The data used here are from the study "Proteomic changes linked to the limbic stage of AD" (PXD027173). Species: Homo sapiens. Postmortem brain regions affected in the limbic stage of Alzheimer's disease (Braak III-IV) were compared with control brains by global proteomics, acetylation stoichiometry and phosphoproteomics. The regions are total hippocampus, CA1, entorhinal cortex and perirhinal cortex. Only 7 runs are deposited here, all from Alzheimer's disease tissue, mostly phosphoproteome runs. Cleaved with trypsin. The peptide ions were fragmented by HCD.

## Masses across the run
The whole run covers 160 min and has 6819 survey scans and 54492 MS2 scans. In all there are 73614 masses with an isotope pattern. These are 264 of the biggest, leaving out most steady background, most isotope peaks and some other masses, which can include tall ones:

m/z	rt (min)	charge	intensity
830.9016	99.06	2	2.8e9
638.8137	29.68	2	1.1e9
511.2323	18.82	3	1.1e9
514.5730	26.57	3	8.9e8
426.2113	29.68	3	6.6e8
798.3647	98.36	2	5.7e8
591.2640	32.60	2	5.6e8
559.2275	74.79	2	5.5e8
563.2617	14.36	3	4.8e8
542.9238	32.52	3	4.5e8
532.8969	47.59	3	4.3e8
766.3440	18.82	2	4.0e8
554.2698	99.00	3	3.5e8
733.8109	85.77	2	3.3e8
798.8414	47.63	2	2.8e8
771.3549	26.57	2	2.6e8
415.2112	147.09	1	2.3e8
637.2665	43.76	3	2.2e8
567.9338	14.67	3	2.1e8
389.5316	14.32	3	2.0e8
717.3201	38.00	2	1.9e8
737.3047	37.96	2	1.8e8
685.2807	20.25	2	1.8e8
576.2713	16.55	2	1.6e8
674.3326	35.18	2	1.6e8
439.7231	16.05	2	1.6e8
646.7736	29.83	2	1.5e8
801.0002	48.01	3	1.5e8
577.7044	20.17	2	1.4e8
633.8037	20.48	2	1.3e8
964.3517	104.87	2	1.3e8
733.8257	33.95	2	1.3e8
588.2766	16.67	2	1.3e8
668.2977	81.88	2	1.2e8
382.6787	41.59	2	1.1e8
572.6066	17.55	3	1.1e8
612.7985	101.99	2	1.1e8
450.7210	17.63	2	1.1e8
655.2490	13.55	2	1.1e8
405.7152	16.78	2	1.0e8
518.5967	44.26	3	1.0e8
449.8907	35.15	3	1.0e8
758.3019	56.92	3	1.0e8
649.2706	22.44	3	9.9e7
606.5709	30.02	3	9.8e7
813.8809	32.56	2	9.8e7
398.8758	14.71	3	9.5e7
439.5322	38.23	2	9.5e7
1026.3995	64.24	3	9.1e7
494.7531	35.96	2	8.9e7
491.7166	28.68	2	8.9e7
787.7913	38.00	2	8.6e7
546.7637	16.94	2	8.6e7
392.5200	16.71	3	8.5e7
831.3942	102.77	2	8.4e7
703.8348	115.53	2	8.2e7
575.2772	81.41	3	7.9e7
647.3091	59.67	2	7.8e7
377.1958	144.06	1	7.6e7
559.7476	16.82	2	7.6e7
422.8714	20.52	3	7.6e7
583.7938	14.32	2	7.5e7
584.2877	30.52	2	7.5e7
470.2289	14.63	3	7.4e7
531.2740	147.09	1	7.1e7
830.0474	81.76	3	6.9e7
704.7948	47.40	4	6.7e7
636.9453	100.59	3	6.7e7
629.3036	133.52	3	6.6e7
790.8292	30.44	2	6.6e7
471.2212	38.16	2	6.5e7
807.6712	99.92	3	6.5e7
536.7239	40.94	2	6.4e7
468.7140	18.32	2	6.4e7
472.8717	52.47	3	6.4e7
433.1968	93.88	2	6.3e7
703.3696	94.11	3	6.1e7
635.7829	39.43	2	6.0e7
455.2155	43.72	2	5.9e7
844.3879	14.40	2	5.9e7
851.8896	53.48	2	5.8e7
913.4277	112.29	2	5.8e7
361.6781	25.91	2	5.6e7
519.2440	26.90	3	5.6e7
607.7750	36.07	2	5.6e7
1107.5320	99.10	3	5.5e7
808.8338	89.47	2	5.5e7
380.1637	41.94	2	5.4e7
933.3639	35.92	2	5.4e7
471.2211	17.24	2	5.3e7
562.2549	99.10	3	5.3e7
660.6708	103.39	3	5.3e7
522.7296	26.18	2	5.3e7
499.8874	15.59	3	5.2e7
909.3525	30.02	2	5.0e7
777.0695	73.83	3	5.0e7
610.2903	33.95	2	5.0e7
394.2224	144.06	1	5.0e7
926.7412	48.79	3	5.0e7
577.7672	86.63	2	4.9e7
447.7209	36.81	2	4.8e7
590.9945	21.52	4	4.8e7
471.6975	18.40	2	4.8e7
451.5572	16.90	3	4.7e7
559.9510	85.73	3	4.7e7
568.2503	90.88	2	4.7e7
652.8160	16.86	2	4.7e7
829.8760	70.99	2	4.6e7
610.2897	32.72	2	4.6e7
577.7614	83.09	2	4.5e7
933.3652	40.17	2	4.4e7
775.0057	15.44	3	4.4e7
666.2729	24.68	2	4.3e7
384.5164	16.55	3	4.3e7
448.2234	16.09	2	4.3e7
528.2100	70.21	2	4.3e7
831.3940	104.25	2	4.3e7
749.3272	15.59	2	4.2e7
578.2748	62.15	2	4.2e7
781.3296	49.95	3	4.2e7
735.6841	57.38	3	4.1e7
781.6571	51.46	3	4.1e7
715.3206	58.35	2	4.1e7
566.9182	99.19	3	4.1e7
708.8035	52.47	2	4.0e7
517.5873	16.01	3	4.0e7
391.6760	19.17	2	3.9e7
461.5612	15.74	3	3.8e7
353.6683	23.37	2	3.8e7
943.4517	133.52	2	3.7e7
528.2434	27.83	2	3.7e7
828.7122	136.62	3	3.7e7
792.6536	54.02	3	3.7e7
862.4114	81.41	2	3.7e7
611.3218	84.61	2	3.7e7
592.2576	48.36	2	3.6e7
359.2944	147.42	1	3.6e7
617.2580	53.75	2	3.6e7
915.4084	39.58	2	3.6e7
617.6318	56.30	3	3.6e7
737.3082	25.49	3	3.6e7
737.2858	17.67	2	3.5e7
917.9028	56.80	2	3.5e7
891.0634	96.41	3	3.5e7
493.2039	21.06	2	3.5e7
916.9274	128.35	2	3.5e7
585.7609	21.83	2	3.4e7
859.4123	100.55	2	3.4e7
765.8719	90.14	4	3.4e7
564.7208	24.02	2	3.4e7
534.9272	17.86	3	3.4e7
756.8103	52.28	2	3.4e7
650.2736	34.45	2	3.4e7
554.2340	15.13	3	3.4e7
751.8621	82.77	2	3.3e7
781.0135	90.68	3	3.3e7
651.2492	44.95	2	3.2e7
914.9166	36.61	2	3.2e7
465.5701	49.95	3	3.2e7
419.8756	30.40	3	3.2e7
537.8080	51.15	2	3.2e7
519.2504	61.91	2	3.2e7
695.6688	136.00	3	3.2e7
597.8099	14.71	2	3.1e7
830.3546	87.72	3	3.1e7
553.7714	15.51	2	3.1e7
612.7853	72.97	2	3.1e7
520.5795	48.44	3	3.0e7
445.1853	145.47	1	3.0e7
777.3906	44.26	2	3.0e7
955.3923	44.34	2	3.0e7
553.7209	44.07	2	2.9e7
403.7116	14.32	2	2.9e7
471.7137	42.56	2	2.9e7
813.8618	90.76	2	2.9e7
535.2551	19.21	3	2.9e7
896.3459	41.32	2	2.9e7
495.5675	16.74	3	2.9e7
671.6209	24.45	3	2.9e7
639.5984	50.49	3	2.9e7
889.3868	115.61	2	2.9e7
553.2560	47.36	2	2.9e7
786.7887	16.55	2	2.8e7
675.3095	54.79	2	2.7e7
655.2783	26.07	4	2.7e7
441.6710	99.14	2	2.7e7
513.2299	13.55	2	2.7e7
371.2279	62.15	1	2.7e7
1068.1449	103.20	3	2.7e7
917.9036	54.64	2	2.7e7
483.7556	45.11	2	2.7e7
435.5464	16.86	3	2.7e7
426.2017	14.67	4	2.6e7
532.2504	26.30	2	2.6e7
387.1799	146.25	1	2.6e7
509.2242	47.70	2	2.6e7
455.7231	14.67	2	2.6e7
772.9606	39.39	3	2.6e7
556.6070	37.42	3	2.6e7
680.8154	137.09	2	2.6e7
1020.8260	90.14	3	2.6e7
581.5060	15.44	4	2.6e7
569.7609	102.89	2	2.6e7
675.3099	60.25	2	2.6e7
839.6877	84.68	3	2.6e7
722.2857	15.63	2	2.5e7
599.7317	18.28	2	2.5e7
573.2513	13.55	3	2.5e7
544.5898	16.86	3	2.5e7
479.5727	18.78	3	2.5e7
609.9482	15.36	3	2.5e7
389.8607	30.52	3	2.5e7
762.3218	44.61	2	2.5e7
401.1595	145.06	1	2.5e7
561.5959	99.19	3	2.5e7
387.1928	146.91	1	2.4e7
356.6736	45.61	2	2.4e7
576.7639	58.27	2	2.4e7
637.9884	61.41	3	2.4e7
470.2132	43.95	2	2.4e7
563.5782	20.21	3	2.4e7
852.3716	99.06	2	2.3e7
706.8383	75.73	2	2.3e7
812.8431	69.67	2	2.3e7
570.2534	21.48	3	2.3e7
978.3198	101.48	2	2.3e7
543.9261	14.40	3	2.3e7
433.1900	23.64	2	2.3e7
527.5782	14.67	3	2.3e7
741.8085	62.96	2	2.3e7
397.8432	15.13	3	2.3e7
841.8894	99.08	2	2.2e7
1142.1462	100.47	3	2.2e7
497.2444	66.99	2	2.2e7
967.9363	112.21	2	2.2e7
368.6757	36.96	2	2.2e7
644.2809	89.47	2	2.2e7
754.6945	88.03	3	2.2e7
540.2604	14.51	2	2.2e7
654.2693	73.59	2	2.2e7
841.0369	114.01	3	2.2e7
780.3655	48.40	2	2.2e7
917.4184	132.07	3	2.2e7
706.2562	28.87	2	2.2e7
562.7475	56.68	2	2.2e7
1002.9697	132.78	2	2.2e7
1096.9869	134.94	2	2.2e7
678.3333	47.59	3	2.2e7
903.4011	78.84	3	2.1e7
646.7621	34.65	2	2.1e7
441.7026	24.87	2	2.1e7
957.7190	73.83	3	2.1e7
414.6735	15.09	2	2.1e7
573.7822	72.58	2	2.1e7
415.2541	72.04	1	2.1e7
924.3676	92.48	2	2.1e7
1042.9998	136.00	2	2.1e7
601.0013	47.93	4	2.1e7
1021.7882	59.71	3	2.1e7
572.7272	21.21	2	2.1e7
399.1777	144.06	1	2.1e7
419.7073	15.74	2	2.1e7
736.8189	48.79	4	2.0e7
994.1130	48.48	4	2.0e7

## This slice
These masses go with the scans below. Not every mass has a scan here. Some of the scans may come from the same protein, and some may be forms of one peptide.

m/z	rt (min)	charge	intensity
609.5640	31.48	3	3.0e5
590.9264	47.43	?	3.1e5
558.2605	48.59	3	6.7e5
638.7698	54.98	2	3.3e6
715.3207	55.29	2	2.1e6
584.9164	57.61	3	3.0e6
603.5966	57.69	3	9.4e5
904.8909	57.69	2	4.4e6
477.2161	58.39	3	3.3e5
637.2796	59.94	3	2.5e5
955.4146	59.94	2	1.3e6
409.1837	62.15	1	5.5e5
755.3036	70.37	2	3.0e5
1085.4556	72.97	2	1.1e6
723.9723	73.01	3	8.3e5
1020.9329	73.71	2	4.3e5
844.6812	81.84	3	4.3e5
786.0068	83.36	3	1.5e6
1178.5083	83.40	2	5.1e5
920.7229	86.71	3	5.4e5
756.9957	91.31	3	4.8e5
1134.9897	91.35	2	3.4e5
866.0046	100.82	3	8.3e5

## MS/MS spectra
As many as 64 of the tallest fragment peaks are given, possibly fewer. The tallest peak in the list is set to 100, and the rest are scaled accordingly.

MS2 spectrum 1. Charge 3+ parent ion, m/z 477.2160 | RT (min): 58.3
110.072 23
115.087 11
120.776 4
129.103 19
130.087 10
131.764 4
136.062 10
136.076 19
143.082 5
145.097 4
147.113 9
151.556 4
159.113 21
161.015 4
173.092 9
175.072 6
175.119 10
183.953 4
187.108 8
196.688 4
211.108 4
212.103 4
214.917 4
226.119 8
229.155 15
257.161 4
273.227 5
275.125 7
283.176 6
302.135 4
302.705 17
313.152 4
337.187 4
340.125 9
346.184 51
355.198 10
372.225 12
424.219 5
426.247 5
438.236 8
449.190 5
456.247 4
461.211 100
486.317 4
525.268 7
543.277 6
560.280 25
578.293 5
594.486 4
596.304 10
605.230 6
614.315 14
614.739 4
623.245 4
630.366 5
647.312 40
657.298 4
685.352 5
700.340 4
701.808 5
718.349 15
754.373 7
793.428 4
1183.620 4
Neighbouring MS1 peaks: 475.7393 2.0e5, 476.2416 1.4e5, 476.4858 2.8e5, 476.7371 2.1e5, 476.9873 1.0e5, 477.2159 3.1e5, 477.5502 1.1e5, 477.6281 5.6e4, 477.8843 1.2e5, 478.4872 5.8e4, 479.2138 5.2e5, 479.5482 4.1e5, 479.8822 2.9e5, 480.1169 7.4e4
Assigned peaks: 175.119 is y_1 +R, 346.184 is y_3 +GN, 461.211 is y_4 +D, 560.280 is y_5 +V, 647.312 is y_6 +S, 718.349 is y_7 +A, 173.092 is b_2 +TA, 700.340 is y_7-18, 355.198 is b_4-98, 456.247 is b_5-98, 543.277 is b_6-98, 623.245 is b_6-18, 614.315 is b_7-98, 685.352 is b_8-98, 145.097 is a_2, 115.087 is int. AA-28, 143.082 is int. AA, 159.113 is int. SV-28, 187.108 is int. SV, 302.135 is int. SVD
Candidates:
1. TAS[+79.9663]LTSAASVDGNR, probability 0.55
2. TASLT[+79.9663]SAASVDGNR, probability 0.30
3. TASLTS[+79.9663]AASVDGNR, probability 0.10
Too few site-determining ions to place the modification firmly.

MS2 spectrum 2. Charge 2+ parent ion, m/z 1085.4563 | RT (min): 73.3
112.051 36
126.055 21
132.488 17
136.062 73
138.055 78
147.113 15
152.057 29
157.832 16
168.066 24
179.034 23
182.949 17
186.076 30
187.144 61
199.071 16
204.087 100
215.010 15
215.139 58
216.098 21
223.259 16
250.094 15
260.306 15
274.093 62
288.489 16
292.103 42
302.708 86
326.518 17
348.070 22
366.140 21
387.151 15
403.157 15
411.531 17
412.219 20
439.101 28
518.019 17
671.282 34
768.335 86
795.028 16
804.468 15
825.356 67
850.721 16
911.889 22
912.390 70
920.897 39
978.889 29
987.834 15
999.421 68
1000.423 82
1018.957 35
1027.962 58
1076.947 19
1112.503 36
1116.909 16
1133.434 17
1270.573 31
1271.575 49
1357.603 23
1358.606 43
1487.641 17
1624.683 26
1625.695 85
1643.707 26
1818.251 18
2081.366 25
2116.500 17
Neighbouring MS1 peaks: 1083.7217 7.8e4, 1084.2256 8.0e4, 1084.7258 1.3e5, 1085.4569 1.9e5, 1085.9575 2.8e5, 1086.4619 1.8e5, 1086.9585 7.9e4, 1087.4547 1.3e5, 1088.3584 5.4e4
Assigned peaks: 671.282 is y_6, 768.335 is y_7 +P, 825.356 is y_8 +G, 912.390 is y_9 +S, 999.421 is y_10 +S, 1112.503 is y_11 +L, 1270.573 is y_13 +GT, 1357.603 is y_14 +S, 215.139 is b_2 +TL, 412.219 is b_4-98, 187.144 is a_2, 1076.947 is precursor-17^2+, 1000.423 is y_10 iso1
Candidates:
1. TLS[+79.9663]QSSESGTLSSGPPGHTME, probability 0.40
2. TLSQS[+79.9663]SESGTLSSGPPGHTME, probability 0.35
3. TLSQSS[+79.9663]ESGTLSSGPPGHTME, probability 0.15
Too few site-determining ions to place the modification firmly.

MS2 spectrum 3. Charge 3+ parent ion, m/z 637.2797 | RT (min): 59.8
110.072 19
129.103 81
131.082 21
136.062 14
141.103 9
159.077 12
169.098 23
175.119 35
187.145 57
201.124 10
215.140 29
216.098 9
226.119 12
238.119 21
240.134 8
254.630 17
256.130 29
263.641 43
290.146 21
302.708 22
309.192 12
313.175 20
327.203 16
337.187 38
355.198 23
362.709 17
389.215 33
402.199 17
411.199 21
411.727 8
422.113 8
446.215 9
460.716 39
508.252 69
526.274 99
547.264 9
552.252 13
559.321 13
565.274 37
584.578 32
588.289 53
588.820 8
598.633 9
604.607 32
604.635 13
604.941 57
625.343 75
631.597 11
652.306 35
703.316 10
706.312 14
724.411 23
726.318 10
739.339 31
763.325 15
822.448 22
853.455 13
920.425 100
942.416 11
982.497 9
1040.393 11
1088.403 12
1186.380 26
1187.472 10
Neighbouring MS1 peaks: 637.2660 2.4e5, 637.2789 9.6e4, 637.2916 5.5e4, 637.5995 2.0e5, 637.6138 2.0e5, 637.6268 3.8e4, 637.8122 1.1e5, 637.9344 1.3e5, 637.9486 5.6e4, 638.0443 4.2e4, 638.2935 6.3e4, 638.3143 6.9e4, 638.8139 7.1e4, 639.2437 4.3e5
Assigned peaks: 411.199 is y_4, 508.252 is y_5 +P, 254.630 is y_5^2+, 565.274 is y_6 +G, 652.306 is y_7 +S, 739.339 is y_8 +S, 215.140 is b_2 +TL, 547.264 is y_6-18, 1040.393 is b_10-18, 187.145 is a_2, 631.597 is precursor-17^3+, 110.072 is imm(H)
Candidates:
1. TLS[+79.9663]QSSESGTLSSGPPGHT, probability 0.25
2. TLSQS[+79.9663]SESGTLSSGPPGHT, probability 0.25
3. TLSQSS[+79.9663]ESGTLSSGPPGHT, probability 0.15
4. TLSQSSES[+79.9663]GTLSSGPPGHT, probability 0.15
Too few site-determining ions to place the modification firmly.

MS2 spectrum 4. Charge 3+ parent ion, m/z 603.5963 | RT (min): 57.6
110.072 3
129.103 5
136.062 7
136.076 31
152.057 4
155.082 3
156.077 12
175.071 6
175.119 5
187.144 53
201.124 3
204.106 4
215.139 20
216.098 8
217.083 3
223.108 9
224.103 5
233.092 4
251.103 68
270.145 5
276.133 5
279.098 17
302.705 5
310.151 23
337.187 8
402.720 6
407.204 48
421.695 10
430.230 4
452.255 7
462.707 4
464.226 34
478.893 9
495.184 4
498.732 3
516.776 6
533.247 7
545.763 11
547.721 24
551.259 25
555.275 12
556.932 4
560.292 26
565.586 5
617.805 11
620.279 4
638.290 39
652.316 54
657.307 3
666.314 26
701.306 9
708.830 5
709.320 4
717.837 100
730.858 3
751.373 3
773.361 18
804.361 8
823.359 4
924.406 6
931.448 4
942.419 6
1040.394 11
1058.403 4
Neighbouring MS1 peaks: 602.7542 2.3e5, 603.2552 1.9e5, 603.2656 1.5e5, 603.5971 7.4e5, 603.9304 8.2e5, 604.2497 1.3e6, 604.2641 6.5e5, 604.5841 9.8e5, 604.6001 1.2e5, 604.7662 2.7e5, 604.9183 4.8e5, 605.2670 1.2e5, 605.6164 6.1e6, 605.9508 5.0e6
Assigned peaks: 156.077 is y_1 +H, 310.151 is y_3 +PG, 407.204 is y_4 +P, 204.106 is y_4^2+, 464.226 is y_5 +G, 551.259 is y_6 +S, 276.133 is y_6^2+, 638.290 is y_7 +S, 751.373 is y_8 +L, 215.139 is b_2 +TL, 430.230 is b_4 +SQ, 1058.403 is b_10, 533.247 is y_6-18, 620.279 is y_7-18, 1040.394 is b_10-18, 187.144 is a_2, 110.072 is imm(H)
Candidates:
1. TLSQS[+79.9663]SESGTLSSGPPGH, probability 0.35
2. TLSQSS[+79.9663]ESGTLSSGPPGH, probability 0.30
3. TLSQSSES[+79.9663]GTLSSGPPGH, probability 0.25
Too few site-determining ions to place the modification firmly.

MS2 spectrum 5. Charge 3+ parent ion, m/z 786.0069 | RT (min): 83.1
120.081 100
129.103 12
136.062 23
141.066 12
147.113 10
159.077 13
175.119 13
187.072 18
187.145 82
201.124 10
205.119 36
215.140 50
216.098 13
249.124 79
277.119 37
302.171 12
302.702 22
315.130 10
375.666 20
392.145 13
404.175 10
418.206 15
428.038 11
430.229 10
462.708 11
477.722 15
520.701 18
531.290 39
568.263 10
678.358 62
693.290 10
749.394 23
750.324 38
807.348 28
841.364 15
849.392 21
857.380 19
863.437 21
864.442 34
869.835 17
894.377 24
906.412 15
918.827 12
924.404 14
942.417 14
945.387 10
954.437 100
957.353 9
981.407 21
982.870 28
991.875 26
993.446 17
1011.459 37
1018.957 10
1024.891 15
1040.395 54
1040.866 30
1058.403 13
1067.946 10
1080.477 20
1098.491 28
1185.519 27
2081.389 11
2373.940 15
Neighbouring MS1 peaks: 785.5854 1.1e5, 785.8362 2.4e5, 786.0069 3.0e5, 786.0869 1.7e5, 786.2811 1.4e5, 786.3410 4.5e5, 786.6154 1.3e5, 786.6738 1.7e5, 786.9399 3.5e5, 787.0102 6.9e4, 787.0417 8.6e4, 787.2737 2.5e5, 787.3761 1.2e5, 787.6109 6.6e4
Assigned peaks: 205.119 is y_2 +VS, 857.380 is y_8, 954.437 is y_9 +P, 477.722 is y_9^2+, 1011.459 is y_10 +G, 1098.491 is y_11 +S, 1185.519 is y_12 +S, 215.140 is b_2 +TL, 302.171 is b_3 +S, 430.229 is b_4 +Q, 957.353 is b_9, 1058.403 is b_10 +T, 993.446 is y_10-18, 1080.477 is y_11-18, 1040.395 is b_10-18, 1067.946 is b_21-17^2+, 187.145 is a_2
Candidates:
1. TLSQS[+79.9663]SESGTLSSGPPGHTMEVS, probability 0.45
2. TLSQSS[+79.9663]ESGTLSSGPPGHTMEVS, probability 0.40
3. TLSQSSES[+79.9663]GTLSSGPPGHTMEVS, probability 0.15
Too few site-determining ions to place the modification firmly.

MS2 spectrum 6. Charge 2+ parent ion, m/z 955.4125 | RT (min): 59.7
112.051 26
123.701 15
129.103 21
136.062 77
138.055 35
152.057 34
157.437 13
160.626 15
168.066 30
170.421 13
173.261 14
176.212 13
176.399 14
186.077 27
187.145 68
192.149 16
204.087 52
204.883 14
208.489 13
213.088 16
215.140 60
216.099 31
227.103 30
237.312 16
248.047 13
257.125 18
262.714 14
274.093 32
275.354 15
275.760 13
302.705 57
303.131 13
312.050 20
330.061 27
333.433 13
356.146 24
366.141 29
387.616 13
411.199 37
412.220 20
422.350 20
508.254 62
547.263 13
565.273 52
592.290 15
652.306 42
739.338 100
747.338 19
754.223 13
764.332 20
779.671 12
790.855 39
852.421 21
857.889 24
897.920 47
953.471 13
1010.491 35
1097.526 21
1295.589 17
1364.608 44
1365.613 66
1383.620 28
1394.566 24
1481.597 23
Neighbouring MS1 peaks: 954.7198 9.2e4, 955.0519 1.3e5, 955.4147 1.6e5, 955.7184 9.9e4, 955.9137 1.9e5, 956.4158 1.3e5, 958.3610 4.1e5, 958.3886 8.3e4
Assigned peaks: 257.125 is y_2 +HT, 411.199 is y_4 +PG, 508.254 is y_5 +P, 565.273 is y_6 +G, 652.306 is y_7 +S, 739.338 is y_8 +S, 852.421 is y_9 +L, 953.471 is y_10 +T, 1010.491 is y_11 +G, 1097.526 is y_12 +S, 215.140 is b_2 +TL, 547.263 is y_6-18, 1295.589 is y_14-18, 412.220 is b_4-18, 187.145 is a_2
Candidates:
1. TLSQS[+79.9663]SESGTLSSGPPGHT, probability 0.35
2. TLSQSS[+79.9663]ESGTLSSGPPGHT, probability 0.35
3. TLS[+79.9663]QSSESGTLSSGPPGHT, probability 0.30
Too few site-determining ions to place the modification firmly.

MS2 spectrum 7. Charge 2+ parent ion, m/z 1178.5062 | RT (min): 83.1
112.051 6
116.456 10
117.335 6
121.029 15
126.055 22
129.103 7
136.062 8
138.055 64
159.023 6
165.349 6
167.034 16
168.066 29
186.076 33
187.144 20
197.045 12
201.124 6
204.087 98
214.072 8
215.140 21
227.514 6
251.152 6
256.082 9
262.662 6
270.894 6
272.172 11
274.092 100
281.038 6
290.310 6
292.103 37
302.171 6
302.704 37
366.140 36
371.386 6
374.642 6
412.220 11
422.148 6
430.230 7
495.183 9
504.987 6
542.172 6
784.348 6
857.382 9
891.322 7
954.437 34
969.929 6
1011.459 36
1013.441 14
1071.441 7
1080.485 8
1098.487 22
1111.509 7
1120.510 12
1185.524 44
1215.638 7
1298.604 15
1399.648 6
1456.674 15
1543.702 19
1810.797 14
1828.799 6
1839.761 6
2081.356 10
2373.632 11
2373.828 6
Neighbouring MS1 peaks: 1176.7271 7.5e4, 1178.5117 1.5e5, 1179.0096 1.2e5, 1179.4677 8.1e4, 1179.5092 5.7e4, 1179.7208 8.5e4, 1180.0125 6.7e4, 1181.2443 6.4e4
Assigned peaks: 857.382 is y_8, 954.437 is y_9 +P, 1011.459 is y_10 +G, 1098.487 is y_11 +S, 1185.524 is y_12 +S, 1298.604 is y_13 +L, 1399.648 is y_14 +T, 1456.674 is y_15 +G, 1543.702 is y_16 +S, 1071.441 is y_21^2+, 215.140 is b_2 +TL, 302.171 is b_3 +S, 430.230 is b_4 +Q, 1080.485 is y_11-18, 1828.799 is y_19-98, 412.220 is b_4-18, 187.144 is a_2
Candidates:
1. TLSQS[+79.9663]SESGTLSSGPPGHTMEVS, probability 0.55
2. TLSQSS[+79.9663]ESGTLSSGPPGHTMEVS, probability 0.40
Too few site-determining ions to place the modification firmly.

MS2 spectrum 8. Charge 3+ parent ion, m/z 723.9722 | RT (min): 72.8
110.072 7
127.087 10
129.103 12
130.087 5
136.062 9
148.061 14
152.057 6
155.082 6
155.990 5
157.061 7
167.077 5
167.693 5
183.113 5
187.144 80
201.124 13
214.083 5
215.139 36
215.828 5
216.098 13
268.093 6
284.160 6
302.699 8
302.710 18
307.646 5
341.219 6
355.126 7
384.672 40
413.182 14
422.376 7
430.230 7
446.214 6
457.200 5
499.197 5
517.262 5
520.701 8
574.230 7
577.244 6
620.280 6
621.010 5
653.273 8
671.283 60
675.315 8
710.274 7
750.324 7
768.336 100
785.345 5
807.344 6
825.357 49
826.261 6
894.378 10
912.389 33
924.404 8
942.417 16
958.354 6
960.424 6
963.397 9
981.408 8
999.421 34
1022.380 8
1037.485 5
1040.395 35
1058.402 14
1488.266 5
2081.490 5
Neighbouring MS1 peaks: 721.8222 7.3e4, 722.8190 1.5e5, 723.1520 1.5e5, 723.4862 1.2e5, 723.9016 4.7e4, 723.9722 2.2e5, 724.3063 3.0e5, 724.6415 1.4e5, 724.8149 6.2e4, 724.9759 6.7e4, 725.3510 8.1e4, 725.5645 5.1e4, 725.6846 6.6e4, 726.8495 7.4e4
Assigned peaks: 148.061 is y_1 +E, 574.230 is y_5, 671.283 is y_6 +P, 768.336 is y_7 +P, 384.672 is y_7^2+, 825.357 is y_8 +G, 413.182 is y_8^2+, 912.389 is y_9 +S, 999.421 is y_10 +S, 215.139 is b_2 +TL, 430.230 is b_4 +SQ, 517.262 is b_5 +S, 1058.402 is b_10, 499.197 is y_4-18, 653.273 is y_6-18, 750.324 is y_7-18, 807.344 is y_8-18, 894.378 is y_9-18, 981.408 is y_10-18, 284.160 is b_3-18, 960.424 is b_10-98, 1040.395 is b_10-18, 187.144 is a_2, 127.087 is int. GP-28, 155.082 is int. GP, 183.113 is int. LS-18, 201.124 is int. LS, 216.098 is int. SQ, 110.072 is imm(H)
Candidates:
1. TLSQSS[+79.9663]ESGTLSSGPPGHTME, probability 0.45
2. TLSQSSES[+79.9663]GTLSSGPPGHTME, probability 0.45
Too few site-determining ions to place the modification firmly.

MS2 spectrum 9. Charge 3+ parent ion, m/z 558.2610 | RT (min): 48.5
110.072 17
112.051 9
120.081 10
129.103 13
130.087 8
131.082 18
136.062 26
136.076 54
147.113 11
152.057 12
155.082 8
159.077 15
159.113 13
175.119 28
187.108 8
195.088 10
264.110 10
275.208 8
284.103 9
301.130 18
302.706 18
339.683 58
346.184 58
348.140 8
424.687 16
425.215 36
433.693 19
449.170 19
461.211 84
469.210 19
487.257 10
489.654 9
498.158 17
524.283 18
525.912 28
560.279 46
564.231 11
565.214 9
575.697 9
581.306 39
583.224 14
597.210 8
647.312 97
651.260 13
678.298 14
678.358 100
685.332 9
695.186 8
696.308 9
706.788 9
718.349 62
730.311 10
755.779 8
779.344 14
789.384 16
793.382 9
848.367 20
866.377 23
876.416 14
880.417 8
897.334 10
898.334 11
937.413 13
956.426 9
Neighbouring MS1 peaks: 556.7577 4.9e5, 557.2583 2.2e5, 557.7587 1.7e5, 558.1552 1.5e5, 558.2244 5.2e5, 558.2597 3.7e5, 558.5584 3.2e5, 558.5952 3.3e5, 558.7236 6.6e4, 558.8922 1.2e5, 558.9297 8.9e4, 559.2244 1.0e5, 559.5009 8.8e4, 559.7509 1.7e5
Assigned peaks: 175.119 is y_1 +R, 346.184 is y_3 +GN, 461.211 is y_4 +D, 560.279 is y_5 +V, 647.312 is y_6 +S, 718.349 is y_7 +A, 789.384 is y_8 +A, 876.416 is y_9 +S, 583.224 is b_5, 696.308 is b_6 +L, 565.214 is b_5-18, 678.298 is b_6-18, 779.344 is b_7-18, 866.377 is b_8-18, 433.693 is b_8-18^2+, 937.413 is b_9-18, 469.210 is b_9-18^2+, 131.082 is int. AS-28, 159.077 is int. AS, 159.113 is int. SV-28, 187.108 is int. SV
Candidates:
1. SRT[+79.9663]ASLTSAASVDGNR, probability 0.60
2. S[+79.9663]RTASLTSAASVDGNR, probability 0.35
3. SRTAS[+79.9663]LTSAASVDGNR, probability 0.05
Too few site-determining ions to place the modification firmly.

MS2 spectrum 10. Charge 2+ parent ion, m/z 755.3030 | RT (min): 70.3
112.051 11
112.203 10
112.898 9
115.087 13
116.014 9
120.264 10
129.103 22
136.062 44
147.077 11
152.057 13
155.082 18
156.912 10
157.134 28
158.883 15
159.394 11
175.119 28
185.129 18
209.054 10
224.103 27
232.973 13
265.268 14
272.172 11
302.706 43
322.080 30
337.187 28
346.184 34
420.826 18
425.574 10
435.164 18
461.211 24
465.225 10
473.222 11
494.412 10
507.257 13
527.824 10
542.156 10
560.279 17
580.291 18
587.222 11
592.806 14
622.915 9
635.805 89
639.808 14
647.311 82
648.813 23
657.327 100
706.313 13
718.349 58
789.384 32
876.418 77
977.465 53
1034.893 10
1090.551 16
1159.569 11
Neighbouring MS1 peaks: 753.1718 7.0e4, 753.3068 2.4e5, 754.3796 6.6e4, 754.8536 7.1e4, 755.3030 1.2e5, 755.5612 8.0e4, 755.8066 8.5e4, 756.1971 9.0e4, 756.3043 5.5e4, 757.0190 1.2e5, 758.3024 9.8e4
Assigned peaks: 175.119 is y_1 +R, 346.184 is y_3 +GN, 461.211 is y_4 +D, 560.279 is y_5 +V, 647.311 is y_6 +S, 718.349 is y_7 +A, 789.384 is y_8 +A, 876.418 is y_9 +S, 977.465 is y_10 +T, 1090.551 is y_11 +L, 1159.569 is y_12-98, 580.291 is y_12-98^2+, 155.082 is b_2-98, 322.080 is b_3-98, 435.164 is b_4-98, 706.313 is precursor-98^2+
Candidates:
1. T[+79.9663]AS[+79.9663]LTSAASVDGNR, probability 0.99

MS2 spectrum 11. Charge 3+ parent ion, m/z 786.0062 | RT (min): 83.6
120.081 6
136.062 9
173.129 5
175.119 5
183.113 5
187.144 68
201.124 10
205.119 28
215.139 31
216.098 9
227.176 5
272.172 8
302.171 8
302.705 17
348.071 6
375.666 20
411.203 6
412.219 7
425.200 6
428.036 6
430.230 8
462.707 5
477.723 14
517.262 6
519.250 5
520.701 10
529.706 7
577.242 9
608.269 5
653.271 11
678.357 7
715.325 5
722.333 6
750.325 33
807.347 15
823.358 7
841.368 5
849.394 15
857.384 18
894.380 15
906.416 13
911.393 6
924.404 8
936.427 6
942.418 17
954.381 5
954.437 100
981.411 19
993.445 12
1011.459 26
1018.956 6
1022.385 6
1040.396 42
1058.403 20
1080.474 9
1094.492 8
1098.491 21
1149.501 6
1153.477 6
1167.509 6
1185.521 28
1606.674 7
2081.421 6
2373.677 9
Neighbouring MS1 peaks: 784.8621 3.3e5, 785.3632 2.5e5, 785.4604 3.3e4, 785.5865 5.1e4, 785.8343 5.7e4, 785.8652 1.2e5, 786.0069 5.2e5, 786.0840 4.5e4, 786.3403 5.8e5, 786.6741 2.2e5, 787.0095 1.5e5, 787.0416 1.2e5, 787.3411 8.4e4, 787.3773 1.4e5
Assigned peaks: 205.119 is y_2 +VS, 857.384 is y_8, 954.437 is y_9 +P, 477.723 is y_9^2+, 1011.459 is y_10 +G, 1098.491 is y_11 +S, 1185.521 is y_12 +S, 215.139 is b_2 +TL, 302.171 is b_3 +S, 430.230 is b_4 +Q, 517.262 is b_5 +S, 1058.403 is b_10, 936.427 is y_9-18, 993.445 is y_10-18, 1080.474 is y_11-18, 1167.509 is y_12-18, 412.219 is b_4-18, 715.325 is b_7-98, 1040.396 is b_10-18, 1153.477 is b_11-18, 187.144 is a_2, 173.129 is int. LS-28, 183.113 is int. LS-18, 201.124 is int. LS, 216.098 is int. SQ, 653.271 is int. PGHTME
Candidates:
1. TLSQSS[+79.9663]ESGTLSSGPPGHTMEVS, probability 0.55
2. TLSQSSES[+79.9663]GTLSSGPPGHTMEVS, probability 0.35
Too few site-determining ions to place the modification firmly.

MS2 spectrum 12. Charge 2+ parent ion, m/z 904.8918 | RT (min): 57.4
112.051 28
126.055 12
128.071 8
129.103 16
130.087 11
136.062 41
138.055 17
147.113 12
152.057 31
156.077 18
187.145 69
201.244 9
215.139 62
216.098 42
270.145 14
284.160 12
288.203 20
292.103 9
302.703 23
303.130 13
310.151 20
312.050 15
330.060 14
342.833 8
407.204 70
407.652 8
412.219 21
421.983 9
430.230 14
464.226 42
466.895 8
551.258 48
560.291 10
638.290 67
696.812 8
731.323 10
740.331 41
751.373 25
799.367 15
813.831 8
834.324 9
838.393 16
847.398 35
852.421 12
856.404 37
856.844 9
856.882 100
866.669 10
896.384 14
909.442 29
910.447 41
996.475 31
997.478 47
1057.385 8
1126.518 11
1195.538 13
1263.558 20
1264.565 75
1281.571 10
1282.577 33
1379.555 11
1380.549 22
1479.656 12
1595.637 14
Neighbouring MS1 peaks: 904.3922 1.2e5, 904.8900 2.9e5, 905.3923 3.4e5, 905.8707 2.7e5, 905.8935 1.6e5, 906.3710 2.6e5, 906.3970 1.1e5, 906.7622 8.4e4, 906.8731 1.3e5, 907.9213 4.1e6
Assigned peaks: 156.077 is y_1 +H, 310.151 is y_3 +PG, 407.204 is y_4 +P, 464.226 is y_5 +G, 551.258 is y_6 +S, 638.290 is y_7 +S, 751.373 is y_8 +L, 852.421 is y_9 +T, 909.442 is y_10 +G, 996.475 is y_11 +S, 1379.555 is y_14 +SS[+79.9663]E, 215.139 is b_2 +TL, 430.230 is b_4 +SQ, 1281.571 is y_14-98, 284.160 is b_3-18, 412.219 is b_4-18, 187.145 is a_2, 896.384 is precursor-17^2+, 303.130 is int. SQS
Candidates:
1. TLSQSS[+79.9663]ESGTLSSGPPGH, probability 0.50
2. TLSQS[+79.9663]SESGTLSSGPPGH, probability 0.50
Too few site-determining ions to place the modification firmly.

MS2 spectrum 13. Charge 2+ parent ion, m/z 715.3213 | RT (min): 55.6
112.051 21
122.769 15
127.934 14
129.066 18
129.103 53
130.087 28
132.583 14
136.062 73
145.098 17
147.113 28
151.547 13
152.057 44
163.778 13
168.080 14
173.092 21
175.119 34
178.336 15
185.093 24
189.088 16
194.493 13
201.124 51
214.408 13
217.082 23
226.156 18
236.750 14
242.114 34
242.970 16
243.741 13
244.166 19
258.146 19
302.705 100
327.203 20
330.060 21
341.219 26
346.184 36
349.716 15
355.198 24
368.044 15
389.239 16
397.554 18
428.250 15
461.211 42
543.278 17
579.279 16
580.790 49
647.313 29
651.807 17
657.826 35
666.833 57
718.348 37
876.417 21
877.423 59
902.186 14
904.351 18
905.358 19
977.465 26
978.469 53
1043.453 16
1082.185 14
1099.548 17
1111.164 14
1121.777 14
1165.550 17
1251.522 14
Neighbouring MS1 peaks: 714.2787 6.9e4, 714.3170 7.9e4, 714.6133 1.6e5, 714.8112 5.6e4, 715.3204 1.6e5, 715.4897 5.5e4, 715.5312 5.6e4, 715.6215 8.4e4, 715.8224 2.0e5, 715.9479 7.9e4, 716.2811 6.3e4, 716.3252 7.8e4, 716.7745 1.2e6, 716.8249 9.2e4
Relative to scan 10, this peptide measures about 79.96 Da lighter. Recurring here: that scan's y_1, y_3, y_4, y_6, y_7, y_9 and y_10.
Assigned peaks: 175.119 is y_1 +R, 346.184 is y_3 +GN, 461.211 is y_4 +D, 647.313 is y_6 +SV, 718.348 is y_7 +A, 876.417 is y_9 +SA, 977.465 is y_10 +T, 173.092 is b_2 +TA, 242.114 is b_3-98, 355.198 is b_4-98, 543.278 is b_6-98, 145.098 is a_2, 258.146 is int. ASV
Candidates:
1. TAS[+79.9663]LTSAASVDGNR, probability 0.95

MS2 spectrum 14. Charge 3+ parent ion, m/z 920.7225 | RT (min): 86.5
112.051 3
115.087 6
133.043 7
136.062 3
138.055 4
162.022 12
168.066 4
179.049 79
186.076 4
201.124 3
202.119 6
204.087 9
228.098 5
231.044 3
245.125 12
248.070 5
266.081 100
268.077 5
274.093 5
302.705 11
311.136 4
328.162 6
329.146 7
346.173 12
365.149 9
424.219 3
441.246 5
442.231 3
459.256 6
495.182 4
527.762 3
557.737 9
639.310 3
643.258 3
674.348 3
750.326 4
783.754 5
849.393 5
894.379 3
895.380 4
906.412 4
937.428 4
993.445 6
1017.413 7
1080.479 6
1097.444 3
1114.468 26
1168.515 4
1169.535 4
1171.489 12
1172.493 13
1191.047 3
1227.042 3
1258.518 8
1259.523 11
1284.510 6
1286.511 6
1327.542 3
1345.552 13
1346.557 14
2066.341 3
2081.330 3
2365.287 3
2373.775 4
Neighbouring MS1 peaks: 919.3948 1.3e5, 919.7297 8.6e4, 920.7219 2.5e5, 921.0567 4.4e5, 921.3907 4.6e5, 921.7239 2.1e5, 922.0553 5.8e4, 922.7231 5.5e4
Assigned peaks: 179.049 is y_1 +C[+57.0215], 266.081 is y_2 +S, 365.149 is y_3 +V, 1017.413 is y_9, 1114.468 is y_10 +P, 557.737 is y_10^2+, 1171.489 is y_11 +G, 1258.518 is y_12 +S, 1345.552 is y_13 +S, 674.348 is b_6, 248.070 is y_2-18, 1327.542 is y_13-18, 328.162 is b_3-17, 441.246 is b_4-17, 1284.510 is b_12-18, 643.258 is b_12-17^2+, 201.124 is int. LS, 329.146 is int. SSGP, 133.043 is imm(C(cam)), 1172.493 is y_11 iso1, 1259.523 is y_12 iso1, 1346.557 is y_13 iso1
Candidates:
1. SRTLSQ[+0.9840]SSES[+79.9663]GTLSSGPPGHTMEVSC[+57.0215], probability 0.85

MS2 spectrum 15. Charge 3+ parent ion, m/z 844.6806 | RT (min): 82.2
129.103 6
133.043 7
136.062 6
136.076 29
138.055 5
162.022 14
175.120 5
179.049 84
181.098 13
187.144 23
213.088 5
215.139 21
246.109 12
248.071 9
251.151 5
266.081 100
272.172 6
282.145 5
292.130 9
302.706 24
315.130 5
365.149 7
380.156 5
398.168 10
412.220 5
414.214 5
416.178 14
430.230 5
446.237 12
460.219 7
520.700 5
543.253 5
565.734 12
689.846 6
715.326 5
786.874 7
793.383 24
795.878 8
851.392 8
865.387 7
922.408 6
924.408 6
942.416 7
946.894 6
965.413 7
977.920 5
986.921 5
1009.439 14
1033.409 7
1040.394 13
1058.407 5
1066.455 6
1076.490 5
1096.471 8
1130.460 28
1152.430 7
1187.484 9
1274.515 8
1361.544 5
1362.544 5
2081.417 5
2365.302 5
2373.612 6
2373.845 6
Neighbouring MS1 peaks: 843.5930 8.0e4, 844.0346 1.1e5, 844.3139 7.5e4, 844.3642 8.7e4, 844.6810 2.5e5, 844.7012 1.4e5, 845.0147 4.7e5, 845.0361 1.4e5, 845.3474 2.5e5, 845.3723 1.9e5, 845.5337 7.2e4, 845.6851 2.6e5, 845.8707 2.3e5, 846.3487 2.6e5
Assigned peaks: 179.049 is y_1 +C[+57.0215], 266.081 is y_2 +S, 365.149 is y_3 +V, 1033.409 is y_9, 1130.460 is y_10 +P, 565.734 is y_10^2+, 1187.484 is y_11 +G, 1274.515 is y_12 +S, 1361.544 is y_13 +S, 215.139 is b_2 +TL, 430.230 is b_4 +SQ, 1058.407 is b_10, 248.071 is y_2-18, 412.220 is b_4-18, 715.326 is b_7-98, 1040.394 is b_10-18, 187.144 is a_2, 246.109 is int. SGT, 133.043 is imm(C(cam)), 1362.544 is y_13 iso1
Candidates:
1. TLSQSS[+79.9663]ESGTLSSGPPGHTM[+15.9949]EVSC[+57.0215], probability 0.40
2. TLSQS[+79.9663]SESGTLSSGPPGHTM[+15.9949]EVSC[+57.0215], probability 0.30
3. TLSQSSES[+79.9663]GTLSSGPPGHTM[+15.9949]EVSC[+57.0215], probability 0.20
Too few site-determining ions to place the modification firmly.

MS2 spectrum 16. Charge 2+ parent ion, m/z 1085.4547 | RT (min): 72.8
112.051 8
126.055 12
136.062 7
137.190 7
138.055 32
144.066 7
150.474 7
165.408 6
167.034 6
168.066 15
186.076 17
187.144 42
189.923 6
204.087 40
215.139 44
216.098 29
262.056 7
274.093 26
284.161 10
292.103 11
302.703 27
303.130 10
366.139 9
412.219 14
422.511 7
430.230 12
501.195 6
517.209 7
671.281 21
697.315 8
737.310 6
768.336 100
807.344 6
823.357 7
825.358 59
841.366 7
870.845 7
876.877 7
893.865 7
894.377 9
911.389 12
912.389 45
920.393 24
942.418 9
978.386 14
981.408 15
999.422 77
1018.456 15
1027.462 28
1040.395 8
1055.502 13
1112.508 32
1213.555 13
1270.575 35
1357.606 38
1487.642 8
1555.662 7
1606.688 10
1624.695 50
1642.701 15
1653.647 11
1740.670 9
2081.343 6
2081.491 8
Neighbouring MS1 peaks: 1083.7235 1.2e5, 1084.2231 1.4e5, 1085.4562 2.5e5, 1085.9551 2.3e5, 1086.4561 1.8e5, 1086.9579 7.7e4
Assigned peaks: 517.209 is y_4, 671.281 is y_6 +PG, 768.336 is y_7 +P, 825.358 is y_8 +G, 912.389 is y_9 +S, 999.422 is y_10 +S, 1112.508 is y_11 +L, 1213.555 is y_12 +T, 1270.575 is y_13 +G, 1357.606 is y_14 +S, 1653.647 is y_16 +S[+79.9663]E, 1740.670 is y_17 +S, 870.845 is y_17^2+, 978.386 is y_19^2+ +SQ, 215.139 is b_2 +TL, 430.230 is b_4 +SQ, 807.344 is y_8-18, 894.377 is y_9-18, 981.408 is y_10-18, 1555.662 is y_16-98, 1642.701 is y_17-98, 284.161 is b_3-18, 412.219 is b_4-18, 1040.395 is b_10-18, 187.144 is a_2, 216.098 is int. SQ, 303.130 is int. SQS
Candidates:
1. TLSQSS[+79.9663]ESGTLSSGPPGHTME, probability 0.90
2. TLSQS[+79.9663]SESGTLSSGPPGHTME, probability 0.10
Too few site-determining ions to place the modification firmly.

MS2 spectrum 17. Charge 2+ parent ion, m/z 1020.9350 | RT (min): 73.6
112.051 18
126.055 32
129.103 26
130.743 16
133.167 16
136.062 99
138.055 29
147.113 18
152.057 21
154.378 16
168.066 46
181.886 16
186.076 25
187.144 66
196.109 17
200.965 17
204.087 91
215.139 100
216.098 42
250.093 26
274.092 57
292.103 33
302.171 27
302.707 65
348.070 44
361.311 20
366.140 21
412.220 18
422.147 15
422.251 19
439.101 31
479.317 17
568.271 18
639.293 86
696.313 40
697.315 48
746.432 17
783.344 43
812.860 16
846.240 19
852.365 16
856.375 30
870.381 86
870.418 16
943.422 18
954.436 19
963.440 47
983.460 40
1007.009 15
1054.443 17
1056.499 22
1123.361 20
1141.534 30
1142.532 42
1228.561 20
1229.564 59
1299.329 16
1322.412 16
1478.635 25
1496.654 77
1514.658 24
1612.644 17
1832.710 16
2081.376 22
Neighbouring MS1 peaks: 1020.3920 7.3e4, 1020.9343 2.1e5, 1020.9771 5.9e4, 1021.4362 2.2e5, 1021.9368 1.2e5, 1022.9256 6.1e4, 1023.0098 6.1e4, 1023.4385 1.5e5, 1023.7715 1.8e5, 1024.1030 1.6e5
Relative to scan 16, the neutral mass is about 129.04 Da lighter. Recurring here: that scan's b_2. Moved by the same mass: scan 16's y_7 to 639.293 (y_6 here), y_8 to 696.313 (y_7 here), y_9 to 783.344 (y_8 here), y_10 to 870.381 (y_9 here), y_11 to 983.460 (y_10 here).
Assigned peaks: 639.293 is y_6, 696.313 is y_7 +G, 783.344 is y_8 +S, 870.381 is y_9 +S, 983.460 is y_10 +L, 1141.534 is y_12 +GT, 1228.561 is y_13 +S, 215.139 is b_2 +TL, 302.171 is b_3 +S, 852.365 is y_9-18, 412.220 is b_4-18, 187.144 is a_2, 1142.532 is y_12 iso1
Candidates:
1. TLSQS[+79.9663]SESGTLSSGPPGHTM, probability 0.60
2. TLSQSS[+79.9663]ESGTLSSGPPGHTM, probability 0.25
Too few site-determining ions to place the modification firmly.

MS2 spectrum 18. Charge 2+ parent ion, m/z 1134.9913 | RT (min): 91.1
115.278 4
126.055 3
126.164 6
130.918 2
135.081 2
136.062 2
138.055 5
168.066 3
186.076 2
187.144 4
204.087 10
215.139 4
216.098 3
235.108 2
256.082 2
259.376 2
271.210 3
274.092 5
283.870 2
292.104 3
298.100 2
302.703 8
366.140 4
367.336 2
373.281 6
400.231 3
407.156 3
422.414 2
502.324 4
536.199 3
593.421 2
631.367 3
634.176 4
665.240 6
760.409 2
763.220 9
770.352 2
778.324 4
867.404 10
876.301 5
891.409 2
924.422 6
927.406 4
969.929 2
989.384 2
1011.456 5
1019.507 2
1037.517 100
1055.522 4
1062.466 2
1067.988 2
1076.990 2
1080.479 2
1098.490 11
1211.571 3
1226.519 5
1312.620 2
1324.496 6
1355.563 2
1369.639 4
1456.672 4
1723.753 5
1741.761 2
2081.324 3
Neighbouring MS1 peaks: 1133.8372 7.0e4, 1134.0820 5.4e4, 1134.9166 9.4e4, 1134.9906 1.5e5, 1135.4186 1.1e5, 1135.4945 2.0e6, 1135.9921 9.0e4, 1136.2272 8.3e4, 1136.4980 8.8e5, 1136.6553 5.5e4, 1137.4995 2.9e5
Assigned peaks: 770.352 is y_7, 867.404 is y_8 +P, 924.422 is y_9 +G, 1011.456 is y_10 +S, 1098.490 is y_11 +S, 1211.571 is y_12 +L, 1312.620 is y_13 +T, 1369.639 is y_14 +G, 1456.672 is y_15 +S, 215.139 is b_2 +TL, 1080.479 is y_11-18, 1741.761 is y_18-98, 187.144 is a_2
Candidates:
1. TLSQSS[+79.9663]ESGTLSSGPPGHTMEV, probability 0.40
2. TLSQS[+79.9663]SESGTLSSGPPGHTMEV, probability 0.35
3. TLS[+79.9663]QSSESGTLSSGPPGHTMEV, probability 0.25
Too few site-determining ions to place the modification firmly.

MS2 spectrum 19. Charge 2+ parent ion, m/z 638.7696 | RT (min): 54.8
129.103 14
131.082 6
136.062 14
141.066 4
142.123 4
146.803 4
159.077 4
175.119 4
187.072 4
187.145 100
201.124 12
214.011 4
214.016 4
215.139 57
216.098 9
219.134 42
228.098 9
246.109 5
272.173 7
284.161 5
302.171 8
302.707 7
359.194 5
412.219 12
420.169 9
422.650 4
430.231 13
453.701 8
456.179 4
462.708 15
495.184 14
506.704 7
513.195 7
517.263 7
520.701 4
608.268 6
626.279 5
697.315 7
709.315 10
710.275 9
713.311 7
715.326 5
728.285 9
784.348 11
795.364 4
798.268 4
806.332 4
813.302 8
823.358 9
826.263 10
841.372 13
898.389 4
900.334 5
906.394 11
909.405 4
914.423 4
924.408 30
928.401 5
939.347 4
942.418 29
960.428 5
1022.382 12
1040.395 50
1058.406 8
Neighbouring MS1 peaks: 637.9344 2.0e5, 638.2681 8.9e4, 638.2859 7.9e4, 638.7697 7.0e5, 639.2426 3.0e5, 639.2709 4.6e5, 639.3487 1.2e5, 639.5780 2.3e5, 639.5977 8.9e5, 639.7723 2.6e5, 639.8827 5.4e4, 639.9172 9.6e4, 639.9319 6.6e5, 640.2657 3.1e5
Against scan 16, this peptide measures about 893.37 Da lighter. Recurring here: that scan's b_2 and b_4. Shifted by that mass: scan 16's y_11 to 219.134 (y_2 here).
Assigned peaks: 219.134 is y_2 +LS, 215.139 is b_2 +TL, 302.171 is b_3 +S, 430.231 is b_4 +Q, 517.263 is b_5 +S, 813.302 is b_7 +S[+79.9663]E, 900.334 is b_8 +S, 1058.406 is b_10 +GT, 201.124 is y_2-18, 359.194 is y_4-18, 284.161 is b_3-18, 412.219 is b_4-18, 715.326 is b_7-98, 939.347 is b_9-18, 960.428 is b_10-98, 1040.395 is b_10-18, 187.145 is a_2, 131.082 is int. GT-28, 141.066 is int. GT-18, 159.077 is int. GT, 216.098 is int. SQ, 228.098 is int. SGT-18, 246.109 is int. SGT
Candidates:
1. TLSQSS[+79.9663]ESGTLS, probability 0.90

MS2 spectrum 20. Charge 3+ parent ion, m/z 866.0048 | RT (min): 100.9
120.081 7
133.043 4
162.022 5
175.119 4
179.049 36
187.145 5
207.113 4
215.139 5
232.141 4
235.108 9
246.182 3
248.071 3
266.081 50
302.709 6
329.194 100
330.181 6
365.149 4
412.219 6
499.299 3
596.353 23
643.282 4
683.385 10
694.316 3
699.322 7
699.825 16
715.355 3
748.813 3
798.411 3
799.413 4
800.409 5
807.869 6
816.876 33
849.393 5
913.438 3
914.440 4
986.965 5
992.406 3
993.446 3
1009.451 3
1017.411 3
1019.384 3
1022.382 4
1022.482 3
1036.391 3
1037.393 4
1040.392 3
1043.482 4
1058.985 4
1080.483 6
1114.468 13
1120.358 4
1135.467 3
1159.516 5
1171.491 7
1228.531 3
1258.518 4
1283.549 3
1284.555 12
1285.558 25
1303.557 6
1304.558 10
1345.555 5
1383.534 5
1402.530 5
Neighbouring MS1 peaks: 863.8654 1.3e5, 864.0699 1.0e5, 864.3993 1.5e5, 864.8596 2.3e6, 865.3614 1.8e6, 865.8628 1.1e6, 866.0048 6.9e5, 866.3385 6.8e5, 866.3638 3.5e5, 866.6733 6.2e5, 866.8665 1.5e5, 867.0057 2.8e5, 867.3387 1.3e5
Assigned peaks: 179.049 is y_1 +C[+57.0215], 266.081 is y_2 +S, 365.149 is y_3 +V, 1017.411 is y_9, 1114.468 is y_10 +P, 1171.491 is y_11 +G, 1258.518 is y_12 +S, 1345.555 is y_13 +S, 215.139 is b_2 +TL, 248.071 is y_2-18, 412.219 is b_4-98, 1040.392 is b_10-98, 1120.358 is b_10-18, 187.145 is a_2, 133.043 is imm(C(cam))
Candidates:
1. TLS[+79.9663]QSSES[+79.9663]GTLSSGPPGHTMEVSC[+57.0215], probability 0.20
2. TLS[+79.9663]QSS[+79.9663]ESGTLSSGPPGHTMEVSC[+57.0215], probability 0.20
3. TLS[+79.9663]QS[+79.9663]SESGTLSSGPPGHTMEVSC[+57.0215], probability 0.15
4. TLSQS[+79.9663]SES[+79.9663]GTLSSGPPGHTMEVSC[+57.0215], probability 0.10
Too few site-determining ions to place the modification firmly.

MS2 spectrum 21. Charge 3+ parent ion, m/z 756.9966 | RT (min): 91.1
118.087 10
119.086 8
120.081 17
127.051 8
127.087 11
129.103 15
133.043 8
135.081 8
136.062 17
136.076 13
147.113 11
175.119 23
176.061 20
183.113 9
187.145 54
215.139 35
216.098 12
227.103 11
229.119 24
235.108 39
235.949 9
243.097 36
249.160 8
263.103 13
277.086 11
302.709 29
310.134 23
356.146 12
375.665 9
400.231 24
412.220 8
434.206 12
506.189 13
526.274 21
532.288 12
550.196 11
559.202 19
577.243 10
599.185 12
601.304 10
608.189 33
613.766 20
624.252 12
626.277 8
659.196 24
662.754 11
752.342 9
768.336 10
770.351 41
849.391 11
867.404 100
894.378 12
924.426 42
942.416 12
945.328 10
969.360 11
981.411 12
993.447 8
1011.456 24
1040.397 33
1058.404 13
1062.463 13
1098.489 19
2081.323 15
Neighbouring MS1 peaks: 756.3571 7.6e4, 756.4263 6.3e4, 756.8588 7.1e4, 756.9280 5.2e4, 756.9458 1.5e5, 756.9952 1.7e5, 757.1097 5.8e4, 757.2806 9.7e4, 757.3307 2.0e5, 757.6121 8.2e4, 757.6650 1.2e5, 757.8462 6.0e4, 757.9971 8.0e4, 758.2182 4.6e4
Assigned peaks: 118.087 is y_1 +V, 770.351 is y_7, 867.404 is y_8 +P, 434.206 is y_8^2+, 924.426 is y_9 +G, 1011.456 is y_10 +S, 1098.489 is y_11 +S, 215.139 is b_2 +TL, 1058.404 is b_10, 229.119 is y_2-18, 752.342 is y_7-18, 849.391 is y_8-18, 993.447 is y_10-18, 412.220 is b_4-98, 1040.397 is b_10-18, 187.145 is a_2
Candidates:
1. TLS[+79.9663]QSSESGTLSSGPPGHTMEV, probability 0.25
2. TLSQSS[+79.9663]ESGTLSSGPPGHTMEV, probability 0.20
3. TLSQSSES[+79.9663]GTLSSGPPGHTMEV, probability 0.20
4. TLSQS[+79.9663]SESGTLSSGPPGHTMEV, probability 0.20
Too few site-determining ions to place the modification firmly.

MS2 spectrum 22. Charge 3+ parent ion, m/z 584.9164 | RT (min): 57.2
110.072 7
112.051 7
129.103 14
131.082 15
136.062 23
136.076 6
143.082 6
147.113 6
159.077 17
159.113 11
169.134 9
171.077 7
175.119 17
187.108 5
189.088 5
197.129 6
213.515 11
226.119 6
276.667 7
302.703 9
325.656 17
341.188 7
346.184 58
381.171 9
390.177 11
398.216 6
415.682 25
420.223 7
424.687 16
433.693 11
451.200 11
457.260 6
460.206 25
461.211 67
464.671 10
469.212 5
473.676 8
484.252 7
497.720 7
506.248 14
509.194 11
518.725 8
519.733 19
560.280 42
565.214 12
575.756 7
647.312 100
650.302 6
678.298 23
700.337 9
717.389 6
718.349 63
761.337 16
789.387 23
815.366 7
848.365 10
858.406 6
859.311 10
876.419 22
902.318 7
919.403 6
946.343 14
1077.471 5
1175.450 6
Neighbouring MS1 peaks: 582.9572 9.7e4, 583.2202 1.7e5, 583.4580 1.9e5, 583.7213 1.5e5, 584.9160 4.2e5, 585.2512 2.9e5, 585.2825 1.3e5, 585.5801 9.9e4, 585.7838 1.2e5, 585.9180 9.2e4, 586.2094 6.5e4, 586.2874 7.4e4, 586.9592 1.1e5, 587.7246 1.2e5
Against scan 10, this peptide measures about 243.14 Da heavier. Recurring here: that scan's y_1, y_3, y_4, y_5, y_6, y_7, y_8 and y_9.
Assigned peaks: 175.119 is y_1 +R, 346.184 is y_3 +GN, 461.211 is y_4 +D, 560.280 is y_5 +V, 647.312 is y_6 +S, 718.349 is y_7 +A, 789.387 is y_8 +A, 876.419 is y_9 +S, 700.337 is y_7-18, 858.406 is y_9-18, 398.216 is b_4-98, 565.214 is b_5-98, 678.298 is b_6-98, 859.311 is b_7-18, 390.177 is b_7-98^2+, 946.343 is b_8-18, 433.693 is b_8-98^2+, 473.676 is b_8-18^2+, 469.212 is b_9-98^2+, 509.194 is b_9-18^2+, 1175.450 is b_11-18, 131.082 is int. SA-28, 143.082 is int. AA, 159.077 is int. SA, 159.113 is int. SV-28, 171.077 is int. TS-18, 187.108 is int. SV, 189.088 is int. TS
Candidates:
1. S[+79.9663]RTAS[+79.9663]LTSAASVDGNR, probability 0.60
2. SRT[+79.9663]AS[+79.9663]LTSAASVDGNR, probability 0.35
Too few site-determining ions to place the modification firmly.

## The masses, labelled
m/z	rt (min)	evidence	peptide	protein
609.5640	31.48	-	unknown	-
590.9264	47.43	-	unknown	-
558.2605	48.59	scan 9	SRT[+79.9663]ASLTSAASVDGNR (site uncertain)	NDRG2
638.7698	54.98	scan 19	TLSQSS[+79.9663]ESGTLS	NDRG2
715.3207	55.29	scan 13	TAS[+79.9663]LTSAASVDGNR	NDRG2
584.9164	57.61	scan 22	S[+79.9663]RTAS[+79.9663]LTSAASVDGNR (site uncertain)	NDRG2
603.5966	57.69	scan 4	TLSQS[+79.9663]SESGTLSSGPPGH (site uncertain)	NDRG2
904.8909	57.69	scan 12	TLSQSS[+79.9663]ESGTLSSGPPGH (site uncertain)	NDRG2
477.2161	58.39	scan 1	TAS[+79.9663]LTSAASVDGNR (site uncertain)	NDRG2
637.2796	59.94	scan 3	TLS[+79.9663]QSSESGTLSSGPPGHT (only a guess)	NDRG2, if the peptide is right
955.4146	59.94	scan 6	TLSQS[+79.9663]SESGTLSSGPPGHT (site uncertain)	NDRG2
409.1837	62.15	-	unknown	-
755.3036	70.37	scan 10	T[+79.9663]AS[+79.9663]LTSAASVDGNR	NDRG2
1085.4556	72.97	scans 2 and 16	TLSQSS[+79.9663]ESGTLSSGPPGHTME (site uncertain)	NDRG2
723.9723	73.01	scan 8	TLSQSS[+79.9663]ESGTLSSGPPGHTME (site uncertain)	NDRG2
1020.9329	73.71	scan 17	TLSQS[+79.9663]SESGTLSSGPPGHTM (site uncertain)	NDRG2
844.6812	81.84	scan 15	TLSQSS[+79.9663]ESGTLSSGPPGHTM[+15.9949]EVSC[+57.0215] (site uncertain)	NDRG2
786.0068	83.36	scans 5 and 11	TLSQSS[+79.9663]ESGTLSSGPPGHTMEVS (site uncertain)	NDRG2
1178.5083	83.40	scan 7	TLSQS[+79.9663]SESGTLSSGPPGHTMEVS (site uncertain)	NDRG2
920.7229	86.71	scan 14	SRTLSQ[+0.9840]SSES[+79.9663]GTLSSGPPGHTMEVSC[+57.0215]	NDRG2
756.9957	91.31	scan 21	TLS[+79.9663]QSSESGTLSSGPPGHTMEV (site uncertain)	NDRG2
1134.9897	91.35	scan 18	TLSQSS[+79.9663]ESGTLSSGPPGHTMEV (site uncertain)	NDRG2
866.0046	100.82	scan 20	TLS[+79.9663]QSSES[+79.9663]GTLSSGPPGHTMEVSC[+57.0215] (only a guess)	NDRG2, if the peptide is right

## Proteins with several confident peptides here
- Scans 1, 2, 4, 5, 6, 7, 8, 9, 10, 11, 12, 13, 14, 15, 16, 17, 18, 19, 21 and 22: 11 peptides of Protein NDRG2 (NDRG2, Q9UN36). These scans cover residues 328-343 and 346-371 of its 371 residues. Scans 3 and 20 may belong here too.